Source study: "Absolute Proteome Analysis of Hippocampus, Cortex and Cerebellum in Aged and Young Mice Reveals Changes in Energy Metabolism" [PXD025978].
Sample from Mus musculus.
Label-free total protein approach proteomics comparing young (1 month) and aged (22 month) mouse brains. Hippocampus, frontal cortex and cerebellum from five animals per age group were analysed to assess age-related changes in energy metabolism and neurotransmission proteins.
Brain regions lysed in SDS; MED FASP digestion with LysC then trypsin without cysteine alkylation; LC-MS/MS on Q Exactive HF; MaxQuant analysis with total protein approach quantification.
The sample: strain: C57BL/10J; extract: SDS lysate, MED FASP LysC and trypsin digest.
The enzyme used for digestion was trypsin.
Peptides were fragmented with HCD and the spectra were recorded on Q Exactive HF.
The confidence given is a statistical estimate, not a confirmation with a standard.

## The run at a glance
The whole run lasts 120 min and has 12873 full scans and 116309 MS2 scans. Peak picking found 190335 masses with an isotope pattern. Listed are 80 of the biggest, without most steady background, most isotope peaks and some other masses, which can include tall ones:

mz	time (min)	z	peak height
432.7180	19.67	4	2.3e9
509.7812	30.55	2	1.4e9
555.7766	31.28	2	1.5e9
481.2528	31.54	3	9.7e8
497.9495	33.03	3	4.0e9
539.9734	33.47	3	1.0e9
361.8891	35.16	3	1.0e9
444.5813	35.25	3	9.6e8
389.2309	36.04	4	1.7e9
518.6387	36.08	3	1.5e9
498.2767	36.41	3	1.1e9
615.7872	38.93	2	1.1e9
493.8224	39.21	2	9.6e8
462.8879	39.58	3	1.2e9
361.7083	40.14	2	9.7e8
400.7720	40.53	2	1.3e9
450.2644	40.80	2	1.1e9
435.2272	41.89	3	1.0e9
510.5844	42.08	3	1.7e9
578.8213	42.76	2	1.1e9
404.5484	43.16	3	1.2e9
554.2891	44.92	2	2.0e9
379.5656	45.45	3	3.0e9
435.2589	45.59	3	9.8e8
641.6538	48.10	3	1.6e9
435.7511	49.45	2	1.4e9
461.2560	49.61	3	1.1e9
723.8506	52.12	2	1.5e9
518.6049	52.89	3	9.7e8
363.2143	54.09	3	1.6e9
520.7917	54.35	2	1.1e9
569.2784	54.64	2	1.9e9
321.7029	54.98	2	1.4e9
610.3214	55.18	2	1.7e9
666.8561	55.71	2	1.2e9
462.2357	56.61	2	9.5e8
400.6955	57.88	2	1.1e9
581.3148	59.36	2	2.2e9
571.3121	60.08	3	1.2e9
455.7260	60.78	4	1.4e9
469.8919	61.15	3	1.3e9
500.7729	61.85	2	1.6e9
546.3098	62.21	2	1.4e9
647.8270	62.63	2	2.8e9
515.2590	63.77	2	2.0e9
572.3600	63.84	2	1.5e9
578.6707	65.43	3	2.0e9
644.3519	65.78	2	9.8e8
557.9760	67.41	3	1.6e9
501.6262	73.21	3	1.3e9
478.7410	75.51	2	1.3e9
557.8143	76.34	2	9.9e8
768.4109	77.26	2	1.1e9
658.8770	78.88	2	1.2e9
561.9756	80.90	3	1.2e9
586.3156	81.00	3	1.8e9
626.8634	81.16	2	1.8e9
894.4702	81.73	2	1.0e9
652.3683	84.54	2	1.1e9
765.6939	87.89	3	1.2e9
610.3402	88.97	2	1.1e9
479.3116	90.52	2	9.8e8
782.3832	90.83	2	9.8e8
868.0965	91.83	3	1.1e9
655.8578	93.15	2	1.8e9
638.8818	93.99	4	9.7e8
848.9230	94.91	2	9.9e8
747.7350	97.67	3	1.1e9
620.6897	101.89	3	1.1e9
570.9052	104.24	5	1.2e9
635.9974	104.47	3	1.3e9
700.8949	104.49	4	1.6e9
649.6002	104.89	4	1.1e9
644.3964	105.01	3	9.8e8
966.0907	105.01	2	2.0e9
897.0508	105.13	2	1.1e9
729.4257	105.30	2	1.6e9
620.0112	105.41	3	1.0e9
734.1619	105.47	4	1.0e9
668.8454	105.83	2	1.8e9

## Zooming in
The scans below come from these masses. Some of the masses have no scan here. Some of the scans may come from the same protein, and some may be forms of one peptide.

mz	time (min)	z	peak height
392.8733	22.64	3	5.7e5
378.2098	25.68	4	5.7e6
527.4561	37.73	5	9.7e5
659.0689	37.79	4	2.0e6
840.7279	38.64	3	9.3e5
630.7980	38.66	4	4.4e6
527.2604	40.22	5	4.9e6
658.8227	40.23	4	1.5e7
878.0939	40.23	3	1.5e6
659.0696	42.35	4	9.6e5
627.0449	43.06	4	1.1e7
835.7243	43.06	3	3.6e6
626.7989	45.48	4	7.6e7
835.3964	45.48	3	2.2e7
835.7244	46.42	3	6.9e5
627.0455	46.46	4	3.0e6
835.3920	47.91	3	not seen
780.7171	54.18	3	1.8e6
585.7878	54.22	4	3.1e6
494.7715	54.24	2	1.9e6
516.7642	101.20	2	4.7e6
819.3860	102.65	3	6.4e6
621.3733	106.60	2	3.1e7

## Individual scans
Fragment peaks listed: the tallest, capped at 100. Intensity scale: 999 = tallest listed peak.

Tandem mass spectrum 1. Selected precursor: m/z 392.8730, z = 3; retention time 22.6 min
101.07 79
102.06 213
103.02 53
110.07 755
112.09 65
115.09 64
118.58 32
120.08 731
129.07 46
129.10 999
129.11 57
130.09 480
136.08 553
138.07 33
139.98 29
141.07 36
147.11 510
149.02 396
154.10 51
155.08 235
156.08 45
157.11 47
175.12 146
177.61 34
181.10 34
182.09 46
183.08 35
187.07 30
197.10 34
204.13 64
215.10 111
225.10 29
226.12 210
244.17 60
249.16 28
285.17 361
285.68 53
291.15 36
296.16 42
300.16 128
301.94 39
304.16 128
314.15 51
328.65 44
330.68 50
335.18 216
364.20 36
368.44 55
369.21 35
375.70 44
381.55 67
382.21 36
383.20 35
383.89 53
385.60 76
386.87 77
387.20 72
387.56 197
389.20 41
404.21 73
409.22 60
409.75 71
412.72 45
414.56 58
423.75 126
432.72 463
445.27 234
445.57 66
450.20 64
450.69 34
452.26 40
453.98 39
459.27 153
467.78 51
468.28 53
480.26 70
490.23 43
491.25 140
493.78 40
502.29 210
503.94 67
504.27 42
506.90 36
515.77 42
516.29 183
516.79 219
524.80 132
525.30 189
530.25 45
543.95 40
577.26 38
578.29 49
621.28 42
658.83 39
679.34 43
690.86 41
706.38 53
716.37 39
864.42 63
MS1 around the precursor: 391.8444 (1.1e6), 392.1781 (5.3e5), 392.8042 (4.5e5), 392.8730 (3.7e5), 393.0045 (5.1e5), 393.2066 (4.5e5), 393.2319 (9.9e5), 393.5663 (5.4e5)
Ion assignments:
- y1 +K, 147.11
- y2 +G, 204.13
- y3 +M, 335.18
- y4 +D, 450.20
- y5 +K, 578.29
- y6 +T, 679.34
- y7 2+ +A, 375.70
- y8 2+ +G, 404.21
- y9 +G, 864.42
- y9 2+, 432.72
- y1-H2O, 129.10
- y1-NH3, 130.09
- y11-H2O 2+, 515.77
- b2-H2O, 182.09
- b2-NH3, 183.08
- b3-NH3, 296.16
- b5-H2O, 409.22
- b6-H2O, 480.26
- b9-H2O 2+, 412.72
- a1, 101.07
- precursor-H2O 3+, 386.87
- precursor-NH3 3+, 387.20
Interpretation: QALGGATKDMGK
Assignment confidence: almost certain

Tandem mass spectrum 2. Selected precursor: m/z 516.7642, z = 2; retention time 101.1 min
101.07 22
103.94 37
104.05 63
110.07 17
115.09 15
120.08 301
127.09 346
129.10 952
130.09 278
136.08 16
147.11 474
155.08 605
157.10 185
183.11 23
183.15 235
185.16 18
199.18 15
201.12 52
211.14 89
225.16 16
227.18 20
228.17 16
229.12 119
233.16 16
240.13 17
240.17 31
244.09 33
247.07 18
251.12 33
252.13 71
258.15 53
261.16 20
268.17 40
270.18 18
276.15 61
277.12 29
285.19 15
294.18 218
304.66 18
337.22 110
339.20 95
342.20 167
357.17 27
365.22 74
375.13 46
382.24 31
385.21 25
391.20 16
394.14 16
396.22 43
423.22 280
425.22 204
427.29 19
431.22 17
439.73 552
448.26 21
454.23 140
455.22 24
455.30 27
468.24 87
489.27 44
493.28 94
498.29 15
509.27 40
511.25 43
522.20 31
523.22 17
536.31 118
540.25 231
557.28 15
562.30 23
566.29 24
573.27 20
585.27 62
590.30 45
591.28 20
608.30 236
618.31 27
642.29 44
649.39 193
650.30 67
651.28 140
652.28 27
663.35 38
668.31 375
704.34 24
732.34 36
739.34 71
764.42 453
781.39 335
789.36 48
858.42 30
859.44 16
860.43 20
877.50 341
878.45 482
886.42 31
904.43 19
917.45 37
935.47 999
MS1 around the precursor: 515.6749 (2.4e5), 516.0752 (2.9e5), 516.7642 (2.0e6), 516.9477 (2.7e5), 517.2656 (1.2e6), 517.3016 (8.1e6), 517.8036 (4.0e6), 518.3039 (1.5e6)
Ion assignments:
- y1 +K, 147.11
- y2 +F, 294.18
- y3 +M, 425.22
- y4 +D, 540.25
- y5 +Q, 668.31
- y6 +L, 781.39
- y6 2+, 391.20
- y7 +P, 878.45
- y7 2+, 439.73
- y8 +G, 935.47
- y8 2+, 468.24
- b2 +PG, 155.08
- b3 +P, 252.13
- b4 +L, 365.22
- b5 +Q, 493.28
- b6 +D, 608.30
- b7 +M, 739.34
- b8 +F, 886.42
- y1-H2O, 129.10
- y1-NH3, 130.09
- y4-NH3, 523.22
- y5-H2O, 650.30
- y5-NH3, 651.28
- y7-H2O, 860.43
- y7-NH3 2+, 431.22
- y8-H2O, 917.45
- b6-H2O, 590.30
- a2, 127.09
- a4, 337.22
- a8, 858.42
- PL-CO internal, 183.15
- PL internal, 211.14
- QD internal, 244.09
- DM internal, 247.07
- GPL internal, 268.17
- PLQ internal, 339.20
- QDM internal, 375.13
- DMF internal, 394.14
- GPLQ internal, 396.22
- PLQD internal, 454.23
- PLQDM internal, 585.27
- PLQDMF internal, 732.34
- immonium Q, 101.07
- immonium M, 104.05
- immonium F, 120.08
Interpretation: PGPLQDMFK
Assignment confidence: almost certain

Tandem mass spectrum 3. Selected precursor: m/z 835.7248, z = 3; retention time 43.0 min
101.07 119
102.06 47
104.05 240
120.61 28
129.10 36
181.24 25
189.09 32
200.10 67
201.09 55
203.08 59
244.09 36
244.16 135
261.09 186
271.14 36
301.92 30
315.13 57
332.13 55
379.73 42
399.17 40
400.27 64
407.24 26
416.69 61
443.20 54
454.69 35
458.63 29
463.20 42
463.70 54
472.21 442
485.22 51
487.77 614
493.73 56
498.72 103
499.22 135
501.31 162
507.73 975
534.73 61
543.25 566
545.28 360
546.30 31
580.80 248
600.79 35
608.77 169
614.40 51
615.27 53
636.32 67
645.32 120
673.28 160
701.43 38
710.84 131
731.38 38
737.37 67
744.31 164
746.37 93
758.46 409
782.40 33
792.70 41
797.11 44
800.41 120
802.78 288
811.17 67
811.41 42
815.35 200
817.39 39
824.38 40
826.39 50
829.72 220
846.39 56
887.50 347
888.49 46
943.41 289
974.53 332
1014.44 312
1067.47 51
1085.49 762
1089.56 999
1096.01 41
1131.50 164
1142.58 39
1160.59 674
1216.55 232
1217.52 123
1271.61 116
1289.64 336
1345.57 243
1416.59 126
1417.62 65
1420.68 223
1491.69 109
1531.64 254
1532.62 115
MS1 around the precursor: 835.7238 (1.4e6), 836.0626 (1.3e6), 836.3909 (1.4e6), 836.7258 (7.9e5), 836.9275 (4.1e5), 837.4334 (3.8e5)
Ion assignments:
- y2 +PK, 244.16
- y3 +R, 400.27
- y4 +T, 501.31
- y5 +L, 614.40
- y6 +S, 701.43
- y7 +G, 758.46
- y7 2+, 379.73
- y8 +E, 887.50
- y9 +S, 974.53
- y9 2+, 487.77
- y10 +N(deam), 1089.56
- y10 2+, 545.28
- y11 +A, 1160.59
- y11 2+, 580.80
- y12 +E, 1289.64
- y12 2+, 645.32
- y13 +M, 1420.68
- y13 2+, 710.84
- y14 +A, 1491.69
- y14 2+, 746.37
- y22 3+, 792.70
- b5, 615.27
- b6 +E, 744.31
- b7 +A, 815.35
- b8 +Q, 943.41
- b8 2+, 472.21
- b9 +A, 1014.44
- b9 2+, 507.73
- b10 +A, 1085.49
- b10 2+, 543.25
- b11 +M, 1216.55
- b11 2+, 608.77
- b12 +E, 1345.57
- b12 2+, 673.28
- b13 +A, 1416.59
- b14 +N(deam), 1531.64
- b21 2+, 1131.50
- y1-H2O, 129.10
- y11-H2O, 1142.58
- y12-H2O, 1271.61
- y12-H2O 2+, 636.32
- b7-H2O 2+, 399.17
- b8-H2O 2+, 463.20
- b8-NH3 2+, 463.70
- b9-H2O 2+, 498.72
- b9-NH3 2+, 499.22
- b10-H2O, 1067.47
- b10-NH3 2+, 534.73
- a1, 102.06
- precursor-H2O 3+, 829.72
- AQ internal, 200.10
- EA internal, 201.09
- AM internal, 203.08
- ME internal, 261.09
- AME internal, 332.13
- immonium Q, 101.07
- immonium M, 104.05
Interpretation: EEREAEAQAAMEAN(deam)SEGSLTRPK
Assignment confidence: almost certain

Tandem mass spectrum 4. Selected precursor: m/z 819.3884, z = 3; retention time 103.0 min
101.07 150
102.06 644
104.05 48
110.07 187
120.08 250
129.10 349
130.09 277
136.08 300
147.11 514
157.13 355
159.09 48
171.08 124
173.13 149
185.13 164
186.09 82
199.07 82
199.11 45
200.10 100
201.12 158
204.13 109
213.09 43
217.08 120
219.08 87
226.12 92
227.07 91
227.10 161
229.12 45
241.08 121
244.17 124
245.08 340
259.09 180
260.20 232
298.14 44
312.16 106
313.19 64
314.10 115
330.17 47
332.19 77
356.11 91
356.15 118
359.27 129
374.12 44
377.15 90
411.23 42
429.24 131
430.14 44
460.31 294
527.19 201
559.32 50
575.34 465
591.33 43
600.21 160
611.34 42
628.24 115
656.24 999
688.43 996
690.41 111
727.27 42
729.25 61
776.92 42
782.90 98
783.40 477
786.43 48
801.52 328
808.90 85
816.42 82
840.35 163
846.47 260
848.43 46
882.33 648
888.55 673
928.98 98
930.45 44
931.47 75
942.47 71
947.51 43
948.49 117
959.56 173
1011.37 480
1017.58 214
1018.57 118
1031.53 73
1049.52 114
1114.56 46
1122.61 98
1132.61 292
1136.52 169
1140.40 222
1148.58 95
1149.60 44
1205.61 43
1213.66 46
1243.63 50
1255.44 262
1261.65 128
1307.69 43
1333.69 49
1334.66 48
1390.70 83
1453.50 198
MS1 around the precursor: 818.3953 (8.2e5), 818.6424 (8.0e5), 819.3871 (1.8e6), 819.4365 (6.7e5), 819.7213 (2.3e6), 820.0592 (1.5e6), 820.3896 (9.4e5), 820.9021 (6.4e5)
Ion assignments:
- y1 +K, 147.11
- y2 +I, 260.20
- y3 +V, 359.27
- y4 +T, 460.31
- y5 +D, 575.34
- y6 +L, 688.43
- y7 +I, 801.52
- y8 +S, 888.55
- y9 +E, 1017.58
- y10 +D, 1132.61
- y11 +E, 1261.65
- y12 +E, 1390.70
- y14 2+ +PE, 808.90
- y21 2+, 1136.52
- b2 +AI, 185.13
- b9, 840.35
- y1-H2O, 129.10
- y1-NH3, 130.09
- y11-H2O, 1243.63
- a2, 157.13
- ESI-H2O internal, 312.16
- ESI internal, 330.17
- EED-H2O internal, 356.11
- EPE internal, 356.15
- EED internal, 374.12
- SILD internal, 429.24
- PGCGD internal, 430.14
- PPGCGD internal, 527.19
- immonium E, 102.06
Interpretation: AIPPGCGDEPEEEDESILDTVIK
Assignment confidence: almost certain

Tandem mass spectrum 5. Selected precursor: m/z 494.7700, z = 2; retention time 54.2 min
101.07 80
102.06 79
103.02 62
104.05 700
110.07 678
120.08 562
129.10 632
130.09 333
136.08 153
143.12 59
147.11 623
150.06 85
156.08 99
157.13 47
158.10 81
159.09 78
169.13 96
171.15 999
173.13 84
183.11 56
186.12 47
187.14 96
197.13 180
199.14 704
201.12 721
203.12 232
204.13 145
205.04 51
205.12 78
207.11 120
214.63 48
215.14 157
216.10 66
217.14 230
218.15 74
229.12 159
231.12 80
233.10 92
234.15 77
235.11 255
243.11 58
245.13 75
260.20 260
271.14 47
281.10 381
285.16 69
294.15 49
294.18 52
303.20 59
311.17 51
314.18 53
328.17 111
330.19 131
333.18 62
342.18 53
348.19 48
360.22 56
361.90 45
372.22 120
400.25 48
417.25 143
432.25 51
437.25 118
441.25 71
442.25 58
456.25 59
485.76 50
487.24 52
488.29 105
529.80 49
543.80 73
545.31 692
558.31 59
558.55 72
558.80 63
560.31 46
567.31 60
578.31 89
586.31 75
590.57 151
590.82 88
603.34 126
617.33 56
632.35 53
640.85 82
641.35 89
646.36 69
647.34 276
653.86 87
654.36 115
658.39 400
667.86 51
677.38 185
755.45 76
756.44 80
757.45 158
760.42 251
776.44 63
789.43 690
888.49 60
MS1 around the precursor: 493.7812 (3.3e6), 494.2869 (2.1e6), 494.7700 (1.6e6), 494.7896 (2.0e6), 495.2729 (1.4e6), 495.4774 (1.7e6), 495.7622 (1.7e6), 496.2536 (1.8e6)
Ion assignments:
- y1 +K, 147.11
- y2 +A, 218.15
- y3 +D, 333.18
- y4 +V, 432.25
- y5 +Q, 560.31
- y6 +S, 647.34
- y7 +I, 760.42
- y8 2+ +I, 437.25
- b2 +DI, 229.12
- y1-H2O, 129.10
- y1-NH3, 130.09
- a2, 201.12
- precursor-H2O 2+, 485.76
- immonium Q, 101.07
Interpretation: DIISQVDAK
Assignment confidence: almost certain

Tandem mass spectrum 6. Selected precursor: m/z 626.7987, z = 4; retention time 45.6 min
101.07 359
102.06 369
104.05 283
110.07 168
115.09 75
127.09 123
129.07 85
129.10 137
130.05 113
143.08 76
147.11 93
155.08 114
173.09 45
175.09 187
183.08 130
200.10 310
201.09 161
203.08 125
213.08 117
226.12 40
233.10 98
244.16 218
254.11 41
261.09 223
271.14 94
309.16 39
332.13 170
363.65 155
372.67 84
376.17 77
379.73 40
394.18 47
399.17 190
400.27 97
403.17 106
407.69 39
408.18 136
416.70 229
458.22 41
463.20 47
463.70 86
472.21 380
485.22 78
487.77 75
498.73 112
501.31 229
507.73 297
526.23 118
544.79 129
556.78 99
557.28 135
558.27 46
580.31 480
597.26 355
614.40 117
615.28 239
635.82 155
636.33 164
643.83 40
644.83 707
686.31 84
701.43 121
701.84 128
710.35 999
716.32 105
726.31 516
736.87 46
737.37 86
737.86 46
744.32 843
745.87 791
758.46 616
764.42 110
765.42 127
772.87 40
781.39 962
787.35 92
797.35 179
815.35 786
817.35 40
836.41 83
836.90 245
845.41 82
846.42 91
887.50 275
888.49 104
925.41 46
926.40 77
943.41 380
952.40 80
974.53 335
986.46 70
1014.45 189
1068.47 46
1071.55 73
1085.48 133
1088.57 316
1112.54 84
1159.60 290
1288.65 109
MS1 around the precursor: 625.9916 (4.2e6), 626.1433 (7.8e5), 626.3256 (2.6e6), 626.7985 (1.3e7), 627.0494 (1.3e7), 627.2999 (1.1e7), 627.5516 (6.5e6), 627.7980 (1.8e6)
Compared with scan 3, this peptide measures about 0.99 Da lighter. The peaks in common include scan 3's y4, y5, y6, y7, y7 2+, y8, y9 and y9 2+. Moved by the same mass, divided by the ion's charge: scan 3's y10 to 1088.57, y10 2+ to 544.79, y11 to 1159.60, y11 2+ to 580.31, y12 to 1288.65.
Ion assignments:
- y1 +K, 147.11
- y2 +P, 244.16
- y3 +R, 400.27
- y4 +T, 501.31
- y5 +L, 614.40
- y6 +S, 701.43
- y7 +G, 758.46
- y7 2+, 379.73
- y8 +E, 887.50
- y9 +S, 974.53
- y9 2+, 487.77
- y10 +N, 1088.57
- y10 2+, 544.79
- y11 +A, 1159.60
- y11 2+, 580.31
- y12 +E, 1288.65
- y12 2+, 644.83
- y13 2+ +M, 710.35
- y14 2+ +A, 745.87
- y15 2+ +A, 781.39
- y16 2+ +Q, 845.41
- b5, 615.28
- b6 +E, 744.32
- b6 2+, 372.67
- b7 +A, 815.35
- b7 2+, 408.18
- b8 +Q, 943.41
- b8 2+, 472.21
- b9 +A, 1014.45
- b9 2+, 507.73
- b10 +A, 1085.48
- y1-H2O, 129.10
- y10-NH3, 1071.55
- y12-H2O 2+, 635.82
- y13-NH3 2+, 701.84
- y14-H2O 2+, 736.87
- y14-NH3 2+, 737.37
- y15-NH3 2+, 772.87
- y16-H2O 2+, 836.41
- y16-NH3 2+, 836.90
- b4-H2O, 526.23
- b5-H2O, 597.26
- b6-H2O, 726.31
- b6-H2O 2+, 363.65
- b7-H2O, 797.35
- b7-H2O 2+, 399.17
- b8-H2O, 925.41
- b8-NH3, 926.40
- b8-H2O 2+, 463.20
- b8-NH3 2+, 463.70
- b9-H2O 2+, 498.73
- b10-NH3, 1068.47
- a1, 102.06
- a6, 716.32
- a7, 787.35
- a9, 986.46
- AA-CO internal, 115.09
- AA internal, 143.08
- EA-CO internal, 173.09
- AM-CO internal, 175.09
- EA-H2O internal, 183.08
- AQ internal, 200.10
- EA internal, 201.09
- AM internal, 203.08
- ME-CO internal, 233.10
- ME internal, 261.09
- AQA internal, 271.14
- AME internal, 332.13
- AAME internal, 403.17
- immonium Q, 101.07
- immonium M, 104.05
- y12-H2O 2+ M+1, 636.33
Interpretation: EEREAEAQAAMEANSEGSLTRPK
Assignment confidence: almost certain

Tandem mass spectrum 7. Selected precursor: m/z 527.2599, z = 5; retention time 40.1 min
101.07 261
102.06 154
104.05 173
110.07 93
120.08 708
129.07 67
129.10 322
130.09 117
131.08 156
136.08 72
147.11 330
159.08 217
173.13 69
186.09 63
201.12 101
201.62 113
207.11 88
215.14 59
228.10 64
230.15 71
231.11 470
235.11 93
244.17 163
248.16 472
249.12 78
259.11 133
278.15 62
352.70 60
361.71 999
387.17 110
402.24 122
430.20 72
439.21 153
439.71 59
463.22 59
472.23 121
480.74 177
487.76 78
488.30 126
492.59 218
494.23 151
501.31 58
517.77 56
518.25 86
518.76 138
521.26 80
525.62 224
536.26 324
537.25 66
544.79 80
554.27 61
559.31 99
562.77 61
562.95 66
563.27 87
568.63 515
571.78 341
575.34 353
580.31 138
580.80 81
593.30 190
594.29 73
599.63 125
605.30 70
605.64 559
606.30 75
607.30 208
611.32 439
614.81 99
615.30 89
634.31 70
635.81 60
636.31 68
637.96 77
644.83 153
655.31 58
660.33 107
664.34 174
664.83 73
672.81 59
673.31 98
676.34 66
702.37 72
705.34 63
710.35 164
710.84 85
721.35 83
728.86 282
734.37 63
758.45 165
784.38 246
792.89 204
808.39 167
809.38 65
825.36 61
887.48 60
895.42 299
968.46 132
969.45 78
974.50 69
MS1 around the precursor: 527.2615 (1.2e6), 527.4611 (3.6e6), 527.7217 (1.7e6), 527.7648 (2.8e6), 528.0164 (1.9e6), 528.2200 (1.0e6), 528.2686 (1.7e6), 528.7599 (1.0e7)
Against scan 6, this peptide measures about 128.10 Da heavier. Recurring here: that scan's y4, y7, y8, y9 2+, y10 2+, y11 2+, y12 2+ and y13 2+. Shifted by that mass, divided by the ion's charge: that scan's b7 2+ to 472.23 (b8 2+ here), b8 2+ to 536.26 (b9 2+ here), b9 2+ to 571.78 (b10 2+ here).
Ion assignments:
- y1 +K, 147.11
- y2 +P, 244.17
- y4 +TR, 501.31
- y7 +GSL, 758.45
- y8 +E, 887.48
- y9 2+ +S, 487.76
- y10 2+ +N, 544.79
- y11 2+ +A, 580.31
- y12 2+ +E, 644.83
- y13 2+ +M, 710.35
- y15 3+ +AA, 521.26
- b8 2+, 472.23
- b9 2+ +Q, 536.26
- b10 2+ +A, 571.78
- b11 2+ +A, 607.30
- b12 2+ +M, 672.81
- y1-H2O, 129.10
- y1-NH3, 130.09
- y12-H2O 2+, 635.81
- y12-NH3 2+, 636.31
- b5-NH3, 655.31
- b8-H2O 2+, 463.22
- b10-H2O 2+, 562.77
- b10-NH3 2+, 563.27
- a2, 230.15
- immonium Q, 101.07
- immonium E, 102.06
- immonium M, 104.05
Interpretation: KEEREAEAQAAMEANSEGSLTRPK
Assignment confidence: almost certain

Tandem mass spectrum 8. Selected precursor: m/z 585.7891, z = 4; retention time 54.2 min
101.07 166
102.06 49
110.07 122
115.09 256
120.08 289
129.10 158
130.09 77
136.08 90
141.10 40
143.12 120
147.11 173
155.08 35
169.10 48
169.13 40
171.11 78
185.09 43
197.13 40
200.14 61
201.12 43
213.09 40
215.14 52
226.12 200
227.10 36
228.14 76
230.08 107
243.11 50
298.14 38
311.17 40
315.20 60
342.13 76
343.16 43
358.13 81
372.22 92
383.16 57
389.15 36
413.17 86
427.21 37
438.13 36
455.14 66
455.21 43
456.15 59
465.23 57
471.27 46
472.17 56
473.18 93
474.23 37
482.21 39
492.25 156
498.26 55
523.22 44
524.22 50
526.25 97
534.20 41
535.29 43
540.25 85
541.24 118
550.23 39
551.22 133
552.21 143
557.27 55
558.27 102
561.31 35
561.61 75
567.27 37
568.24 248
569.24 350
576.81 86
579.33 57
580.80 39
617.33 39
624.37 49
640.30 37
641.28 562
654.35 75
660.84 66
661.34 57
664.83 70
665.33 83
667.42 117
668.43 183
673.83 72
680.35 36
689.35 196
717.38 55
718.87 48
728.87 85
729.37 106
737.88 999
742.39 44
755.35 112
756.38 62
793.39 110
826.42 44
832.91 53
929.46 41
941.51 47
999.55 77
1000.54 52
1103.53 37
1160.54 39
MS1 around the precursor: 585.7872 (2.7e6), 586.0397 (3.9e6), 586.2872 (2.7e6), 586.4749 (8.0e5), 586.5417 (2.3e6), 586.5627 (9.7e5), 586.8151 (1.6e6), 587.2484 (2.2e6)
Ion assignments:
- y1 +K, 147.11
- y3 +PA, 315.20
- y4 +G, 372.22
- y5 +Y, 535.29
- y8 2+ +IRH, 471.27
- y10 2+ +YE, 617.33
- y11 2+ +S, 660.84
- y12 2+ +G, 689.35
- y13 2+ +P, 737.88
- y13 3+, 492.25
- b2 +AP, 169.10
- b3 +E, 298.14
- b4 +D, 413.17
- b5 +I, 526.25
- b6 +D, 641.28
- y1-H2O, 129.10
- y1-NH3, 130.09
- y2-H2O, 200.14
- y2-NH3, 201.12
- y12-H2O 2+, 680.35
- y13-H2O 2+, 728.87
- y13-NH3 2+, 729.37
- y14-NH3 2+, 793.39
- a2, 141.10
- a5, 498.26
- GPA internal, 226.12
- PED internal, 342.13
- PEDI internal, 455.21
- immonium Q, 101.07
- immonium E, 102.06
- immonium H, 110.07
- immonium Y, 136.08
Interpretation: APEDIDPQPGSYEIRHYGPAK
Assignment confidence: almost certain

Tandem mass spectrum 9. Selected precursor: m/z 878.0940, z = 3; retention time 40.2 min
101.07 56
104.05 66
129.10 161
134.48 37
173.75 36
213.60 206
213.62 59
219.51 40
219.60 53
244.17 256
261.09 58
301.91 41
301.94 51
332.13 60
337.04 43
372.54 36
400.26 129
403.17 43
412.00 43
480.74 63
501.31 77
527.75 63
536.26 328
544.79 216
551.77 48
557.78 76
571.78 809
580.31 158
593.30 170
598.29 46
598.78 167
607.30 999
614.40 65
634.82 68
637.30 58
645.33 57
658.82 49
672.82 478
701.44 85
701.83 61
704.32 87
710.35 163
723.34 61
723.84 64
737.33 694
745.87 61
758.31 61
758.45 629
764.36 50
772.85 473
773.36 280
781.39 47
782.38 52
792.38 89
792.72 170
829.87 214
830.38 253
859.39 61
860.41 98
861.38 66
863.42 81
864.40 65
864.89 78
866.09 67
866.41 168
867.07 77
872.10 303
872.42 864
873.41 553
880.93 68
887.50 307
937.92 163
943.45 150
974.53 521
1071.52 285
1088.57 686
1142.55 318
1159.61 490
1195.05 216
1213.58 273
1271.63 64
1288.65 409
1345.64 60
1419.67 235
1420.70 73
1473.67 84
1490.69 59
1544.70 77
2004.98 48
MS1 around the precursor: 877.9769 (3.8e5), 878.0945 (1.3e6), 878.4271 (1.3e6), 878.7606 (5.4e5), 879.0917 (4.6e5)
Same neutral mass as scan 7, in a different charge state and at about the same time. The peaks in common include scan 7's b12 2+, y2, y4, y7, y8, y10 2+, y11 2+ and y13 2+.
Ion assignments:
- y2 +PK, 244.17
- y3 +R, 400.26
- y4 +T, 501.31
- y5 +L, 614.40
- y6 +S, 701.44
- y7 +G, 758.45
- y8 +E, 887.50
- y9 +S, 974.53
- y10 +N, 1088.57
- y10 2+, 544.79
- y11 +A, 1159.61
- y11 2+, 580.31
- y12 +E, 1288.65
- y13 +M, 1419.67
- y13 2+, 710.35
- y14 2+ +A, 745.87
- y15 2+ +A, 781.39
- y17 2+ +AQ, 880.93
- y22 3+, 792.38
- b7, 872.42
- b8 +A, 943.45
- b9 +Q, 1071.52
- b9 2+, 536.26
- b10 +A, 1142.55
- b10 2+, 571.78
- b11 +A, 1213.58
- b11 2+, 607.30
- b12 2+ +M, 672.82
- b13 +E, 1473.67
- b13 2+, 737.33
- b14 +A, 1544.70
- b14 2+, 772.85
- b15 2+ +N, 829.87
- b17 2+ +SE, 937.92
- b22 2+, 1195.05
- y1-H2O, 129.10
- y12-NH3, 1271.63
- y13-NH3 2+, 701.83
- b9-NH3 2+, 527.75
- b11-H2O 2+, 598.29
- b11-NH3 2+, 598.78
- b14-NH3 2+, 764.36
- b16-H2O 2+, 864.40
- b16-NH3 2+, 864.89
- precursor-H2O 3+, 872.10
- ME internal, 261.09
- AME internal, 332.13
- immonium Q, 101.07
- immonium M, 104.05
- y22 3+ M+1, 792.72
- b15 2+ M+1, 830.38
Interpretation: KEEREAEAQAAMEANSEGSLTRPK
Assignment confidence: almost certain

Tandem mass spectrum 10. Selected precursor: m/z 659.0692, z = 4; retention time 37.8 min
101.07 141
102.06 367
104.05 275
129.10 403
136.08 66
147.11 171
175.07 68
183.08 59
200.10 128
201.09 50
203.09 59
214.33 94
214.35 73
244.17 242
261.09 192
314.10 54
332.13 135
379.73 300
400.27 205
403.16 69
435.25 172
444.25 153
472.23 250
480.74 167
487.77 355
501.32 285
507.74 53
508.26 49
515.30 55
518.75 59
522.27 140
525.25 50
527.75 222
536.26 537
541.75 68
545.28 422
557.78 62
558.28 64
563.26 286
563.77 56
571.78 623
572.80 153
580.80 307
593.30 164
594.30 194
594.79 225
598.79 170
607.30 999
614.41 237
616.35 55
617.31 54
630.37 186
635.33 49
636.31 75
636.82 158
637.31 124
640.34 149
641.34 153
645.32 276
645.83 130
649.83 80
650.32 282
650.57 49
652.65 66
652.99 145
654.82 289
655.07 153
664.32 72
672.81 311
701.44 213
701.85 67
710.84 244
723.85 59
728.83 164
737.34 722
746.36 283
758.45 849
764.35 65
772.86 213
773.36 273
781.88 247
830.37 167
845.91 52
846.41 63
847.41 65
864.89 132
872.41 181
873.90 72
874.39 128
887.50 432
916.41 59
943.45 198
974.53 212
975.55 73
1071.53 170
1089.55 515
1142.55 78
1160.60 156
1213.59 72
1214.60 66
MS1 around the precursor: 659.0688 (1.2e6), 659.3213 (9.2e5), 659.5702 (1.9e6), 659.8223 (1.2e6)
Compared with scan 7, this peptide measures about 0.98 Da heavier. Shared peaks include scan 7's b11 2+, b12 2+, y1, y2, y4, y7, y8 and y9 2+. Moved by the same mass, divided by the ion's charge: scan 7's y10 2+ to 545.28, y11 2+ to 580.80, y12 2+ to 645.32, y13 2+ to 710.84.
Ion assignments:
- y1 +K, 147.11
- y2 +P, 244.17
- y3 +R, 400.27
- y4 +T, 501.32
- y5 +L, 614.41
- y6 +S, 701.44
- y7 +G, 758.45
- y7 2+, 379.73
- y8 +E, 887.50
- y8 2+, 444.25
- y9 +S, 974.53
- y9 2+, 487.77
- y10 +N(deam), 1089.55
- y10 2+, 545.28
- y11 +A, 1160.60
- y11 2+, 580.80
- y12 2+ +E, 645.32
- y13 2+ +M, 710.84
- y14 2+ +A, 746.36
- y15 2+ +A, 781.88
- y16 2+ +Q, 845.91
- y22 4+, 594.79
- b7, 872.41
- b8 +A, 943.45
- b8 2+, 472.23
- b9 2+ +Q, 536.26
- b10 +A, 1142.55
- b10 2+, 571.78
- b11 +A, 1213.59
- b11 2+, 607.30
- b12 2+ +M, 672.81
- b13 2+ +E, 737.34
- b14 2+ +A, 772.86
- b15 2+ +N(deam), 830.37
- b16 2+ +S, 873.90
- y1-H2O, 129.10
- y8-H2O 2+, 435.25
- y12-H2O 2+, 636.31
- y12-NH3 2+, 636.82
- y13-H2O 2+, 701.85
- y15-NH3 2+, 773.36
- b9-NH3 2+, 527.75
- b10-NH3 2+, 563.26
- b11-NH3 2+, 598.79
- b13-NH3 2+, 728.83
- b14-NH3 2+, 764.35
- b16-H2O 2+, 864.89
- precursor-NH3 4+, 654.82
- EA-H2O internal, 183.08
- AQ internal, 200.10
- EA internal, 201.09
- AM internal, 203.09
- ME internal, 261.09
- AME internal, 332.13
- immonium Q, 101.07
- immonium E, 102.06
- immonium M, 104.05
- precursor-NH3 4+ M+1, 655.07
- b16 2+ M+1, 874.39
Interpretation: KEEREAEAQAAMEAN(deam)SEGSLTRPK
Assignment confidence: almost certain

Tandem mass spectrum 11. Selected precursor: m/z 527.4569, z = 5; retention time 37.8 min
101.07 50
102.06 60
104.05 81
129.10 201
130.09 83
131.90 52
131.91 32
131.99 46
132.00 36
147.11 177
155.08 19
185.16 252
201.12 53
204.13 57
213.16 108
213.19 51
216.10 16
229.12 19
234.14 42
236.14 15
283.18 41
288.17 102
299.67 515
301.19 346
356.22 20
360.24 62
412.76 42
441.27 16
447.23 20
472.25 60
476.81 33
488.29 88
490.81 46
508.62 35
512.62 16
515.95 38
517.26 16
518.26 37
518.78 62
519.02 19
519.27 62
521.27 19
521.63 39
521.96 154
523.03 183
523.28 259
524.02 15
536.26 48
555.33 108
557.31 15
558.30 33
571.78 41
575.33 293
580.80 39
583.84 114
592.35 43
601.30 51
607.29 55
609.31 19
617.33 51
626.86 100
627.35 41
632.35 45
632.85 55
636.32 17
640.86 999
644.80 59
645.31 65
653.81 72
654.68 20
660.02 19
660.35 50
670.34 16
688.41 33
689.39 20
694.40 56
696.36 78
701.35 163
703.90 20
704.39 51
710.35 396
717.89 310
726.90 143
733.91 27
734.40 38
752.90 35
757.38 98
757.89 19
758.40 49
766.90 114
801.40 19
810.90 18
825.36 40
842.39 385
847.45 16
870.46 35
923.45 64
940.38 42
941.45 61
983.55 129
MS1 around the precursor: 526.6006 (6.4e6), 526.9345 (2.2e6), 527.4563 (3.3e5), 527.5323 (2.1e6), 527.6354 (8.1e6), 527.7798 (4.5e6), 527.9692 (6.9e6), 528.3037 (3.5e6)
The same neutral mass and time as scan 10, whose b9 2+, b10 2+, b11 2+, y11 2+ and y12 2+ recur. So it is probably the same peptide, although on its own this scan gives no match.
Ion assignments: none
Interpretation: unassigned

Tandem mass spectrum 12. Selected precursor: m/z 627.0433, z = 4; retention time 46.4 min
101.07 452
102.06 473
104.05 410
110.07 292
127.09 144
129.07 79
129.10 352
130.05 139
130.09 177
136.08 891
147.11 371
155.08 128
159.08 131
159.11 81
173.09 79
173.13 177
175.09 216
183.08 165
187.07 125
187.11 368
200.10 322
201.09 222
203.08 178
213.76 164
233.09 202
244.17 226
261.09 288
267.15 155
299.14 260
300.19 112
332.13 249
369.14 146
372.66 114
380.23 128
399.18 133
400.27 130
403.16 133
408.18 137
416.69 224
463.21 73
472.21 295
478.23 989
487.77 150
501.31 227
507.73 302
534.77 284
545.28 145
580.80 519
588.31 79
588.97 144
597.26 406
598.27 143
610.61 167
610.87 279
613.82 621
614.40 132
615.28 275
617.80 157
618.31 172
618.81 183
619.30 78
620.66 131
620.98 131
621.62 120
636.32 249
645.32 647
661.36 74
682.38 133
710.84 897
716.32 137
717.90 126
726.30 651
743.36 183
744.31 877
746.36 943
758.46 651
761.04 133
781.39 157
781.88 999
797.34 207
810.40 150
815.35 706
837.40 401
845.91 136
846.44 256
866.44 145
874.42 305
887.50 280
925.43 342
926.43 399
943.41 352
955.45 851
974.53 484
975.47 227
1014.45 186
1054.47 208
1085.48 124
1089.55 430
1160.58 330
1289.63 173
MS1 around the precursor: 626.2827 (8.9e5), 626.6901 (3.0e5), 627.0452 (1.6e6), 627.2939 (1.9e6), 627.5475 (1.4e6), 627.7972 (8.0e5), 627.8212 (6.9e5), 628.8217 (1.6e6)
Same neutral mass as scan 3, at another charge, but 3 min later. Shared peaks include that scan's y10, y10 2+, y11, y11 2+, y12, y12 2+, y13 2+ and y14 2+.
Ion assignments:
- y1 +K, 147.11
- y2 +P, 244.17
- y3 +R, 400.27
- y4 +T, 501.31
- y5 +L, 614.40
- y7 +GS, 758.46
- y8 +E, 887.50
- y9 +S, 974.53
- y9 2+, 487.77
- y10 +N(deam), 1089.55
- y10 2+, 545.28
- y11 +A, 1160.58
- y11 2+, 580.80
- y12 +E, 1289.63
- y12 2+, 645.32
- y13 2+ +M, 710.84
- y14 2+ +A, 746.36
- y15 2+ +A, 781.88
- y16 2+ +Q, 845.91
- b5, 615.28
- b6 +E, 744.31
- b6 2+, 372.66
- b7 +A, 815.35
- b7 2+, 408.18
- b8 +Q, 943.41
- b8 2+, 472.21
- b9 +A, 1014.45
- b9 2+, 507.73
- b10 +A, 1085.48
- y1-H2O, 129.10
- y1-NH3, 130.09
- y12-H2O 2+, 636.32
- y16-NH3 2+, 837.40
- b5-H2O, 597.26
- b5-H2O 2+, 299.14
- b6-H2O, 726.30
- b7-H2O, 797.34
- b7-H2O 2+, 399.18
- b8-H2O 2+, 463.21
- a1, 102.06
- a6, 716.32
- AN(deam)-CO internal, 159.08
- EA-CO internal, 173.09
- AM-CO internal, 175.09
- EA-H2O internal, 183.08
- AN(deam) internal, 187.07
- AQ internal, 200.10
- EA internal, 201.09
- AM internal, 203.08
- ME-CO internal, 233.09
- ME internal, 261.09
- AME internal, 332.13
- AAME internal, 403.16
- immonium Q, 101.07
- immonium M, 104.05
Interpretation: EEREAEAQAAMEAN(deam)SEGSLTRPK
Assignment confidence: almost certain

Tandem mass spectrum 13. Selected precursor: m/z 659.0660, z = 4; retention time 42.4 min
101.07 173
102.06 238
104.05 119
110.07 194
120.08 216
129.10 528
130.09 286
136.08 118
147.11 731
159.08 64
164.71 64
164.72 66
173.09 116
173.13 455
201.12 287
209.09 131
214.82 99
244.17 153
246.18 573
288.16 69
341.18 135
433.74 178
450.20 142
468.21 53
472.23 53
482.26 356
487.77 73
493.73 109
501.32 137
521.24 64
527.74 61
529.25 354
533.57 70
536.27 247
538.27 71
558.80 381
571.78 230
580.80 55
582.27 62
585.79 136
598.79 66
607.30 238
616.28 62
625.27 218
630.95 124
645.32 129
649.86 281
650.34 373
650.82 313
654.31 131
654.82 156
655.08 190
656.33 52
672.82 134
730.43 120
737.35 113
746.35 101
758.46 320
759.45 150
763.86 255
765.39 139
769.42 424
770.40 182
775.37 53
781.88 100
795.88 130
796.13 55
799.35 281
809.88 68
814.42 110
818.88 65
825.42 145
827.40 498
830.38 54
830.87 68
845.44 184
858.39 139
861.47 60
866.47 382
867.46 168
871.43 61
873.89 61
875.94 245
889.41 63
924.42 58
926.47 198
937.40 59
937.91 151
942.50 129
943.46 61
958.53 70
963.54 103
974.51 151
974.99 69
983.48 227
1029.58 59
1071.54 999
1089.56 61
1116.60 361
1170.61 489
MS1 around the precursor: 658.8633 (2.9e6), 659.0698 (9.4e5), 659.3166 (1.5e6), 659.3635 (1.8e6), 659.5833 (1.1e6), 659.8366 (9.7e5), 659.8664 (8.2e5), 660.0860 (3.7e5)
Same precursor as scan 10, but 5 min later. Recurring here: scan 10's y4, y7, y9 2+, y10, y11 2+, y12 2+, y14 2+ and y15 2+.
Ion assignments:
- y1 +K, 147.11
- y2 +P, 244.17
- y4 +TR, 501.32
- y7 +GSL, 758.46
- y9 2+ +SE, 487.77
- y10 +N(deam), 1089.56
- y11 2+ +A, 580.80
- y12 2+ +E, 645.32
- y14 2+ +AM, 746.35
- y15 2+ +A, 781.88
- b8, 943.46
- b8 2+, 472.23
- b10 2+ +QA, 571.78
- b11 2+ +A, 607.30
- b12 2+ +M, 672.82
- b13 2+ +E, 737.35
- b15 2+ +AN(deam), 830.38
- b16 2+ +S, 873.89
- y1-H2O, 129.10
- y1-NH3, 130.09
- y10-H2O, 1071.54
- y10-H2O 2+, 536.27
- b5-H2O, 654.31
- b9-NH3 2+, 527.74
- b11-NH3 2+, 598.79
- precursor-NH3 4+, 654.82
- immonium Q, 101.07
- immonium E, 102.06
- immonium M, 104.05
- precursor-NH3 4+ M+1, 655.08
- b15 2+ M+1, 830.87
Interpretation: KEEREAEAQAAMEAN(deam)SEGSLTRPK
Assignment confidence: almost certain

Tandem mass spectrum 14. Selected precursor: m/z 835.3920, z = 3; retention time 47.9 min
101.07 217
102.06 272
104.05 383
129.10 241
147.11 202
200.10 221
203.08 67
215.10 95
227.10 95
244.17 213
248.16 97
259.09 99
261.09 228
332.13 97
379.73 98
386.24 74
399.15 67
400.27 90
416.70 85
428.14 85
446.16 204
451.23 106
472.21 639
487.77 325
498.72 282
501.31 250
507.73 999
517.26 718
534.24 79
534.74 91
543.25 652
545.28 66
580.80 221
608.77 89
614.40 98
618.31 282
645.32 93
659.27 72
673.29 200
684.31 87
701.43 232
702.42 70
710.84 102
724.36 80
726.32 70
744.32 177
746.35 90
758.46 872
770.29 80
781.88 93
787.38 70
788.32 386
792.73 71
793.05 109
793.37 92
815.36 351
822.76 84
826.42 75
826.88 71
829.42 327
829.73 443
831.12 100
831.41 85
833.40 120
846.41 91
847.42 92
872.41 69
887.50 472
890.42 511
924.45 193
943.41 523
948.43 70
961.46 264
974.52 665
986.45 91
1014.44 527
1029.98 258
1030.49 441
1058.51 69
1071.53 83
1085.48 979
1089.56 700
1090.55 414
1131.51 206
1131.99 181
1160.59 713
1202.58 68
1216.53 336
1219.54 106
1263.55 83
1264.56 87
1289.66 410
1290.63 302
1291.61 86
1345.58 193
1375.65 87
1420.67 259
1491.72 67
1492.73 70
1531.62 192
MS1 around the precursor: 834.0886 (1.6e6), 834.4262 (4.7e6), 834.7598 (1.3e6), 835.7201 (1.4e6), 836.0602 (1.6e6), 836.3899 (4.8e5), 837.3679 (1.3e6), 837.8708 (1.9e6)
Same neutral mass as scan 6, at another charge, but 2 min later. The peaks in common include that scan's y4, y5, y6, y7, y7 2+, y8, y9 and y9 2+.
Ion assignments:
- y1 +K, 147.11
- y2 +P, 244.17
- y3 +R, 400.27
- y4 +T, 501.31
- y5 +L, 614.40
- y6 +S, 701.43
- y7 +G, 758.46
- y7 2+, 379.73
- y8 +E, 887.50
- y9 +S, 974.52
- y9 2+, 487.77
- b2 +EE, 259.09
- b6, 744.32
- b7 +A, 815.36
- b8 +Q, 943.41
- b8 2+, 472.21
- b9 +A, 1014.44
- b9 2+, 507.73
- b10 +A, 1085.48
- b10 2+, 543.25
- b11 +M, 1216.53
- b11 2+, 608.77
- b12 +E, 1345.58
- b12 2+, 673.29
- y1-H2O, 129.10
- y10-NH3, 1071.53
- y17-NH3 2+, 872.41
- b6-H2O, 726.32
- b9-H2O 2+, 498.72
- b10-H2O 2+, 534.24
- b10-NH3 2+, 534.74
- a1, 102.06
- a9, 986.45
- precursor-NH3 3+, 829.73
- AQ internal, 200.10
- AM internal, 203.08
- ME internal, 261.09
- AME internal, 332.13
- immonium Q, 101.07
- immonium M, 104.05
Interpretation: EEREAEAQAAMEANSEGSLTRPK
Assignment confidence: almost certain

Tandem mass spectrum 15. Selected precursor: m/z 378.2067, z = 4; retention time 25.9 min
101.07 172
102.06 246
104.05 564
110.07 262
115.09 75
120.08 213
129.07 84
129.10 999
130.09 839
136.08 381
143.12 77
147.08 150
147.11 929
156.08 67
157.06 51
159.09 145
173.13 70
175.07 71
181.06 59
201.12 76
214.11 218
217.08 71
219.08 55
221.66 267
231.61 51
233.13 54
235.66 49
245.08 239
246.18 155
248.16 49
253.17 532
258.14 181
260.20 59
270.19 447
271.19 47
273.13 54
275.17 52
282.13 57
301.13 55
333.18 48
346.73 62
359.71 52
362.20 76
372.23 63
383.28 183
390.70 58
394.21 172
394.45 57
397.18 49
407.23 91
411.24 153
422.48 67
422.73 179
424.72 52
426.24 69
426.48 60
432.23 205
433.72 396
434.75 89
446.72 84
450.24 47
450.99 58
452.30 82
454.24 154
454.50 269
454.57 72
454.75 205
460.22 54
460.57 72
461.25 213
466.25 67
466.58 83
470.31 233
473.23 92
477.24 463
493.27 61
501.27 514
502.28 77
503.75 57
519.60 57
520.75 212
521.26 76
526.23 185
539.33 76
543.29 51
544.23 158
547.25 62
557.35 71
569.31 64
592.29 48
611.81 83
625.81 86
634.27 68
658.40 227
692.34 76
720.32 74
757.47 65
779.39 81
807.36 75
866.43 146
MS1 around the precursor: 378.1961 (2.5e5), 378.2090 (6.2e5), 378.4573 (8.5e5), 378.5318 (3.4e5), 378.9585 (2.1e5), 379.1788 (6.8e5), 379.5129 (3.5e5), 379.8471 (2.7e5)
Ion assignments:
- y1 +K, 147.11
- y3 +PY, 407.23
- y7, 866.43
- y7 2+, 433.72
- y8 2+ +S, 477.24
- y9 2+ +S, 520.75
- y12 3+ +RLS, 466.25
- b2 +IR, 270.19
- b3 +L, 383.28
- b4 +S, 470.31
- b4 2+, 235.66
- b5 +S, 557.35
- y1-H2O, 129.10
- y1-NH3, 130.09
- y2-NH3 2+, 147.08
- y7-H2O 2+, 424.72
- y11-H2O 2+, 611.81
- b2-NH3, 253.17
- b4-H2O, 452.30
- b5-H2O, 539.33
- b10-H2O 2+, 543.29
- immonium E, 102.06
- immonium Y, 136.08
- y12 3+ M+1, 466.58
Interpretation: IRLSSSSSREPYK
Assignment confidence: almost certain

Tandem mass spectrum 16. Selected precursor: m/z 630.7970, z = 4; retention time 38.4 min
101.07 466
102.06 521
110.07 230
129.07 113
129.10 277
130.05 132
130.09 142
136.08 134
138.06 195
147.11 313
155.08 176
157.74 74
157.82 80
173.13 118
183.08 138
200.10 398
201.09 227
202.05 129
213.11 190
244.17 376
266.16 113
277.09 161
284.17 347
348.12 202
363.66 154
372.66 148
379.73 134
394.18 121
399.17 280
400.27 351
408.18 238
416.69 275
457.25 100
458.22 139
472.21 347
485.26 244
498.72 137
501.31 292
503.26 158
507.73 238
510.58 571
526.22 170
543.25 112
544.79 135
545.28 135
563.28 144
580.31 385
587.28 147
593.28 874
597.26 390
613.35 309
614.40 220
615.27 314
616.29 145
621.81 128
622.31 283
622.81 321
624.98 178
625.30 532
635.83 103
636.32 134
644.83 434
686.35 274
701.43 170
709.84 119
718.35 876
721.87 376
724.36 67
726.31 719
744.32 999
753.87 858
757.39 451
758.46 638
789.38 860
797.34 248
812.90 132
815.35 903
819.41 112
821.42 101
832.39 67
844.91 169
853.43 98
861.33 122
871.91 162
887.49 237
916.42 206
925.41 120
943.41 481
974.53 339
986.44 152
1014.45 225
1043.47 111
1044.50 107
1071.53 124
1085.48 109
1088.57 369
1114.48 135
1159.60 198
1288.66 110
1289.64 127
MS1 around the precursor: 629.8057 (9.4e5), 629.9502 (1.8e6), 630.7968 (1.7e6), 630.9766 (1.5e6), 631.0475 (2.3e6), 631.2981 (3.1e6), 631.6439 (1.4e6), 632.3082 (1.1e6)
Against scan 6, the neutral mass is about 15.99 Da heavier. Shared peaks include that scan's y8, y9, y10, y10 2+, y11, y11 2+, y12 and y12 2+. Moved by the same mass, divided by the ion's charge: scan 6's y13 2+ to 718.35, y14 2+ to 753.87, y15 2+ to 789.38.
Ion assignments:
- y1 +K, 147.11
- y2 +P, 244.17
- y3 +R, 400.27
- y4 +T, 501.31
- y5 +L, 614.40
- y6 +S, 701.43
- y7 +G, 758.46
- y7 2+, 379.73
- y8 +E, 887.49
- y9 +S, 974.53
- y10 +N, 1088.57
- y10 2+, 544.79
- y11 +A, 1159.60
- y11 2+, 580.31
- y12 +E, 1288.66
- y12 2+, 644.83
- y13 2+ +M(ox), 718.35
- y14 2+ +A, 753.87
- y15 2+ +A, 789.38
- b5, 615.27
- b6 +E, 744.32
- b6 2+, 372.66
- b7 +A, 815.35
- b7 2+, 408.18
- b8 +Q, 943.41
- b8 2+, 472.21
- b9 +A, 1014.45
- b9 2+, 507.73
- b10 +A, 1085.48
- b10 2+, 543.25
- y1-H2O, 129.10
- y1-NH3, 130.09
- y12-H2O 2+, 635.83
- y12-NH3 2+, 636.32
- y13-CH4SO 2+, 686.35
- y13-NH3 2+, 709.84
- y14-CH4SO 2+, 721.87
- y15-CH4SO 2+, 757.39
- y16-NH3 2+, 844.91
- y20-H2O 2+, 1044.50
- b4-H2O, 526.22
- b5-H2O, 597.26
- b6-H2O, 726.31
- b6-H2O 2+, 363.66
- b7-H2O, 797.34
- b7-H2O 2+, 399.17
- b8-H2O, 925.41
- b9-H2O 2+, 498.72
- a1, 102.06
- a5, 587.28
- EA-H2O internal, 183.08
- AQ internal, 200.10
- EA internal, 201.09
- M(ox)E internal, 277.09
- AM(ox)E internal, 348.12
- immonium Q, 101.07
Interpretation: EEREAEAQAAM(ox)EANSEGSLTRPK
Assignment confidence: almost certain

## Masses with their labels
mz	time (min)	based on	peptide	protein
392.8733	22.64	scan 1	QALGGATKDMGK	Cplx1 (or a close relative)
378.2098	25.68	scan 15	IRLSSSSSREPYK	Ythdc1
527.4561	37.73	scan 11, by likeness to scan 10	KEEREAEAQAAMEAN(deam)SEGSLTRPK	Cplx1
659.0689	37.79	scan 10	KEEREAEAQAAMEAN(deam)SEGSLTRPK	Cplx1
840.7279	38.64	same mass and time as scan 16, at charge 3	EEREAEAQAAM(ox)EANSEGSLTRPK	Cplx1
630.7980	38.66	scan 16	EEREAEAQAAM(ox)EANSEGSLTRPK	Cplx1
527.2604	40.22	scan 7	KEEREAEAQAAMEANSEGSLTRPK	Cplx1
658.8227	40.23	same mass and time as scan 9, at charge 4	KEEREAEAQAAMEANSEGSLTRPK	Cplx1
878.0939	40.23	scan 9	KEEREAEAQAAMEANSEGSLTRPK	Cplx1
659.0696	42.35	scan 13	KEEREAEAQAAMEAN(deam)SEGSLTRPK	Cplx1
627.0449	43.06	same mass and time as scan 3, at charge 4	EEREAEAQAAMEAN(deam)SEGSLTRPK	Cplx1
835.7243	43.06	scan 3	EEREAEAQAAMEAN(deam)SEGSLTRPK	Cplx1
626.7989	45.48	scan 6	EEREAEAQAAMEANSEGSLTRPK	Cplx1
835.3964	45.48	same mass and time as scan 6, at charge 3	EEREAEAQAAMEANSEGSLTRPK	Cplx1
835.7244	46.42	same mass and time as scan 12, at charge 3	EEREAEAQAAMEAN(deam)SEGSLTRPK	Cplx1
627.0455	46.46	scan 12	EEREAEAQAAMEAN(deam)SEGSLTRPK	Cplx1
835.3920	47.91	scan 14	EEREAEAQAAMEANSEGSLTRPK	Cplx1
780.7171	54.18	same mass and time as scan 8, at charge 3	APEDIDPQPGSYEIRHYGPAK	Hebp2
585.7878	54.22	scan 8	APEDIDPQPGSYEIRHYGPAK	Hebp2
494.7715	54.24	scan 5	DIISQVDAK	Arhgef18
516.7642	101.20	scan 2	PGPLQDMFK	Cplx1 (or a close relative)
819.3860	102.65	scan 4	AIPPGCGDEPEEEDESILDTVIK	Cplx1
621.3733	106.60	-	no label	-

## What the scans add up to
- Scans 1, 2, 3, 4, 6, 7, 9, 10, 12, 13, 14 and 16: 5 peptides of Complexin-1 (Cplx1, P63040). These scans cover residues 7-18, 75-98, 100-122 and 125-133 of its 134 residues. 2 of the peptides could also come from a close relative.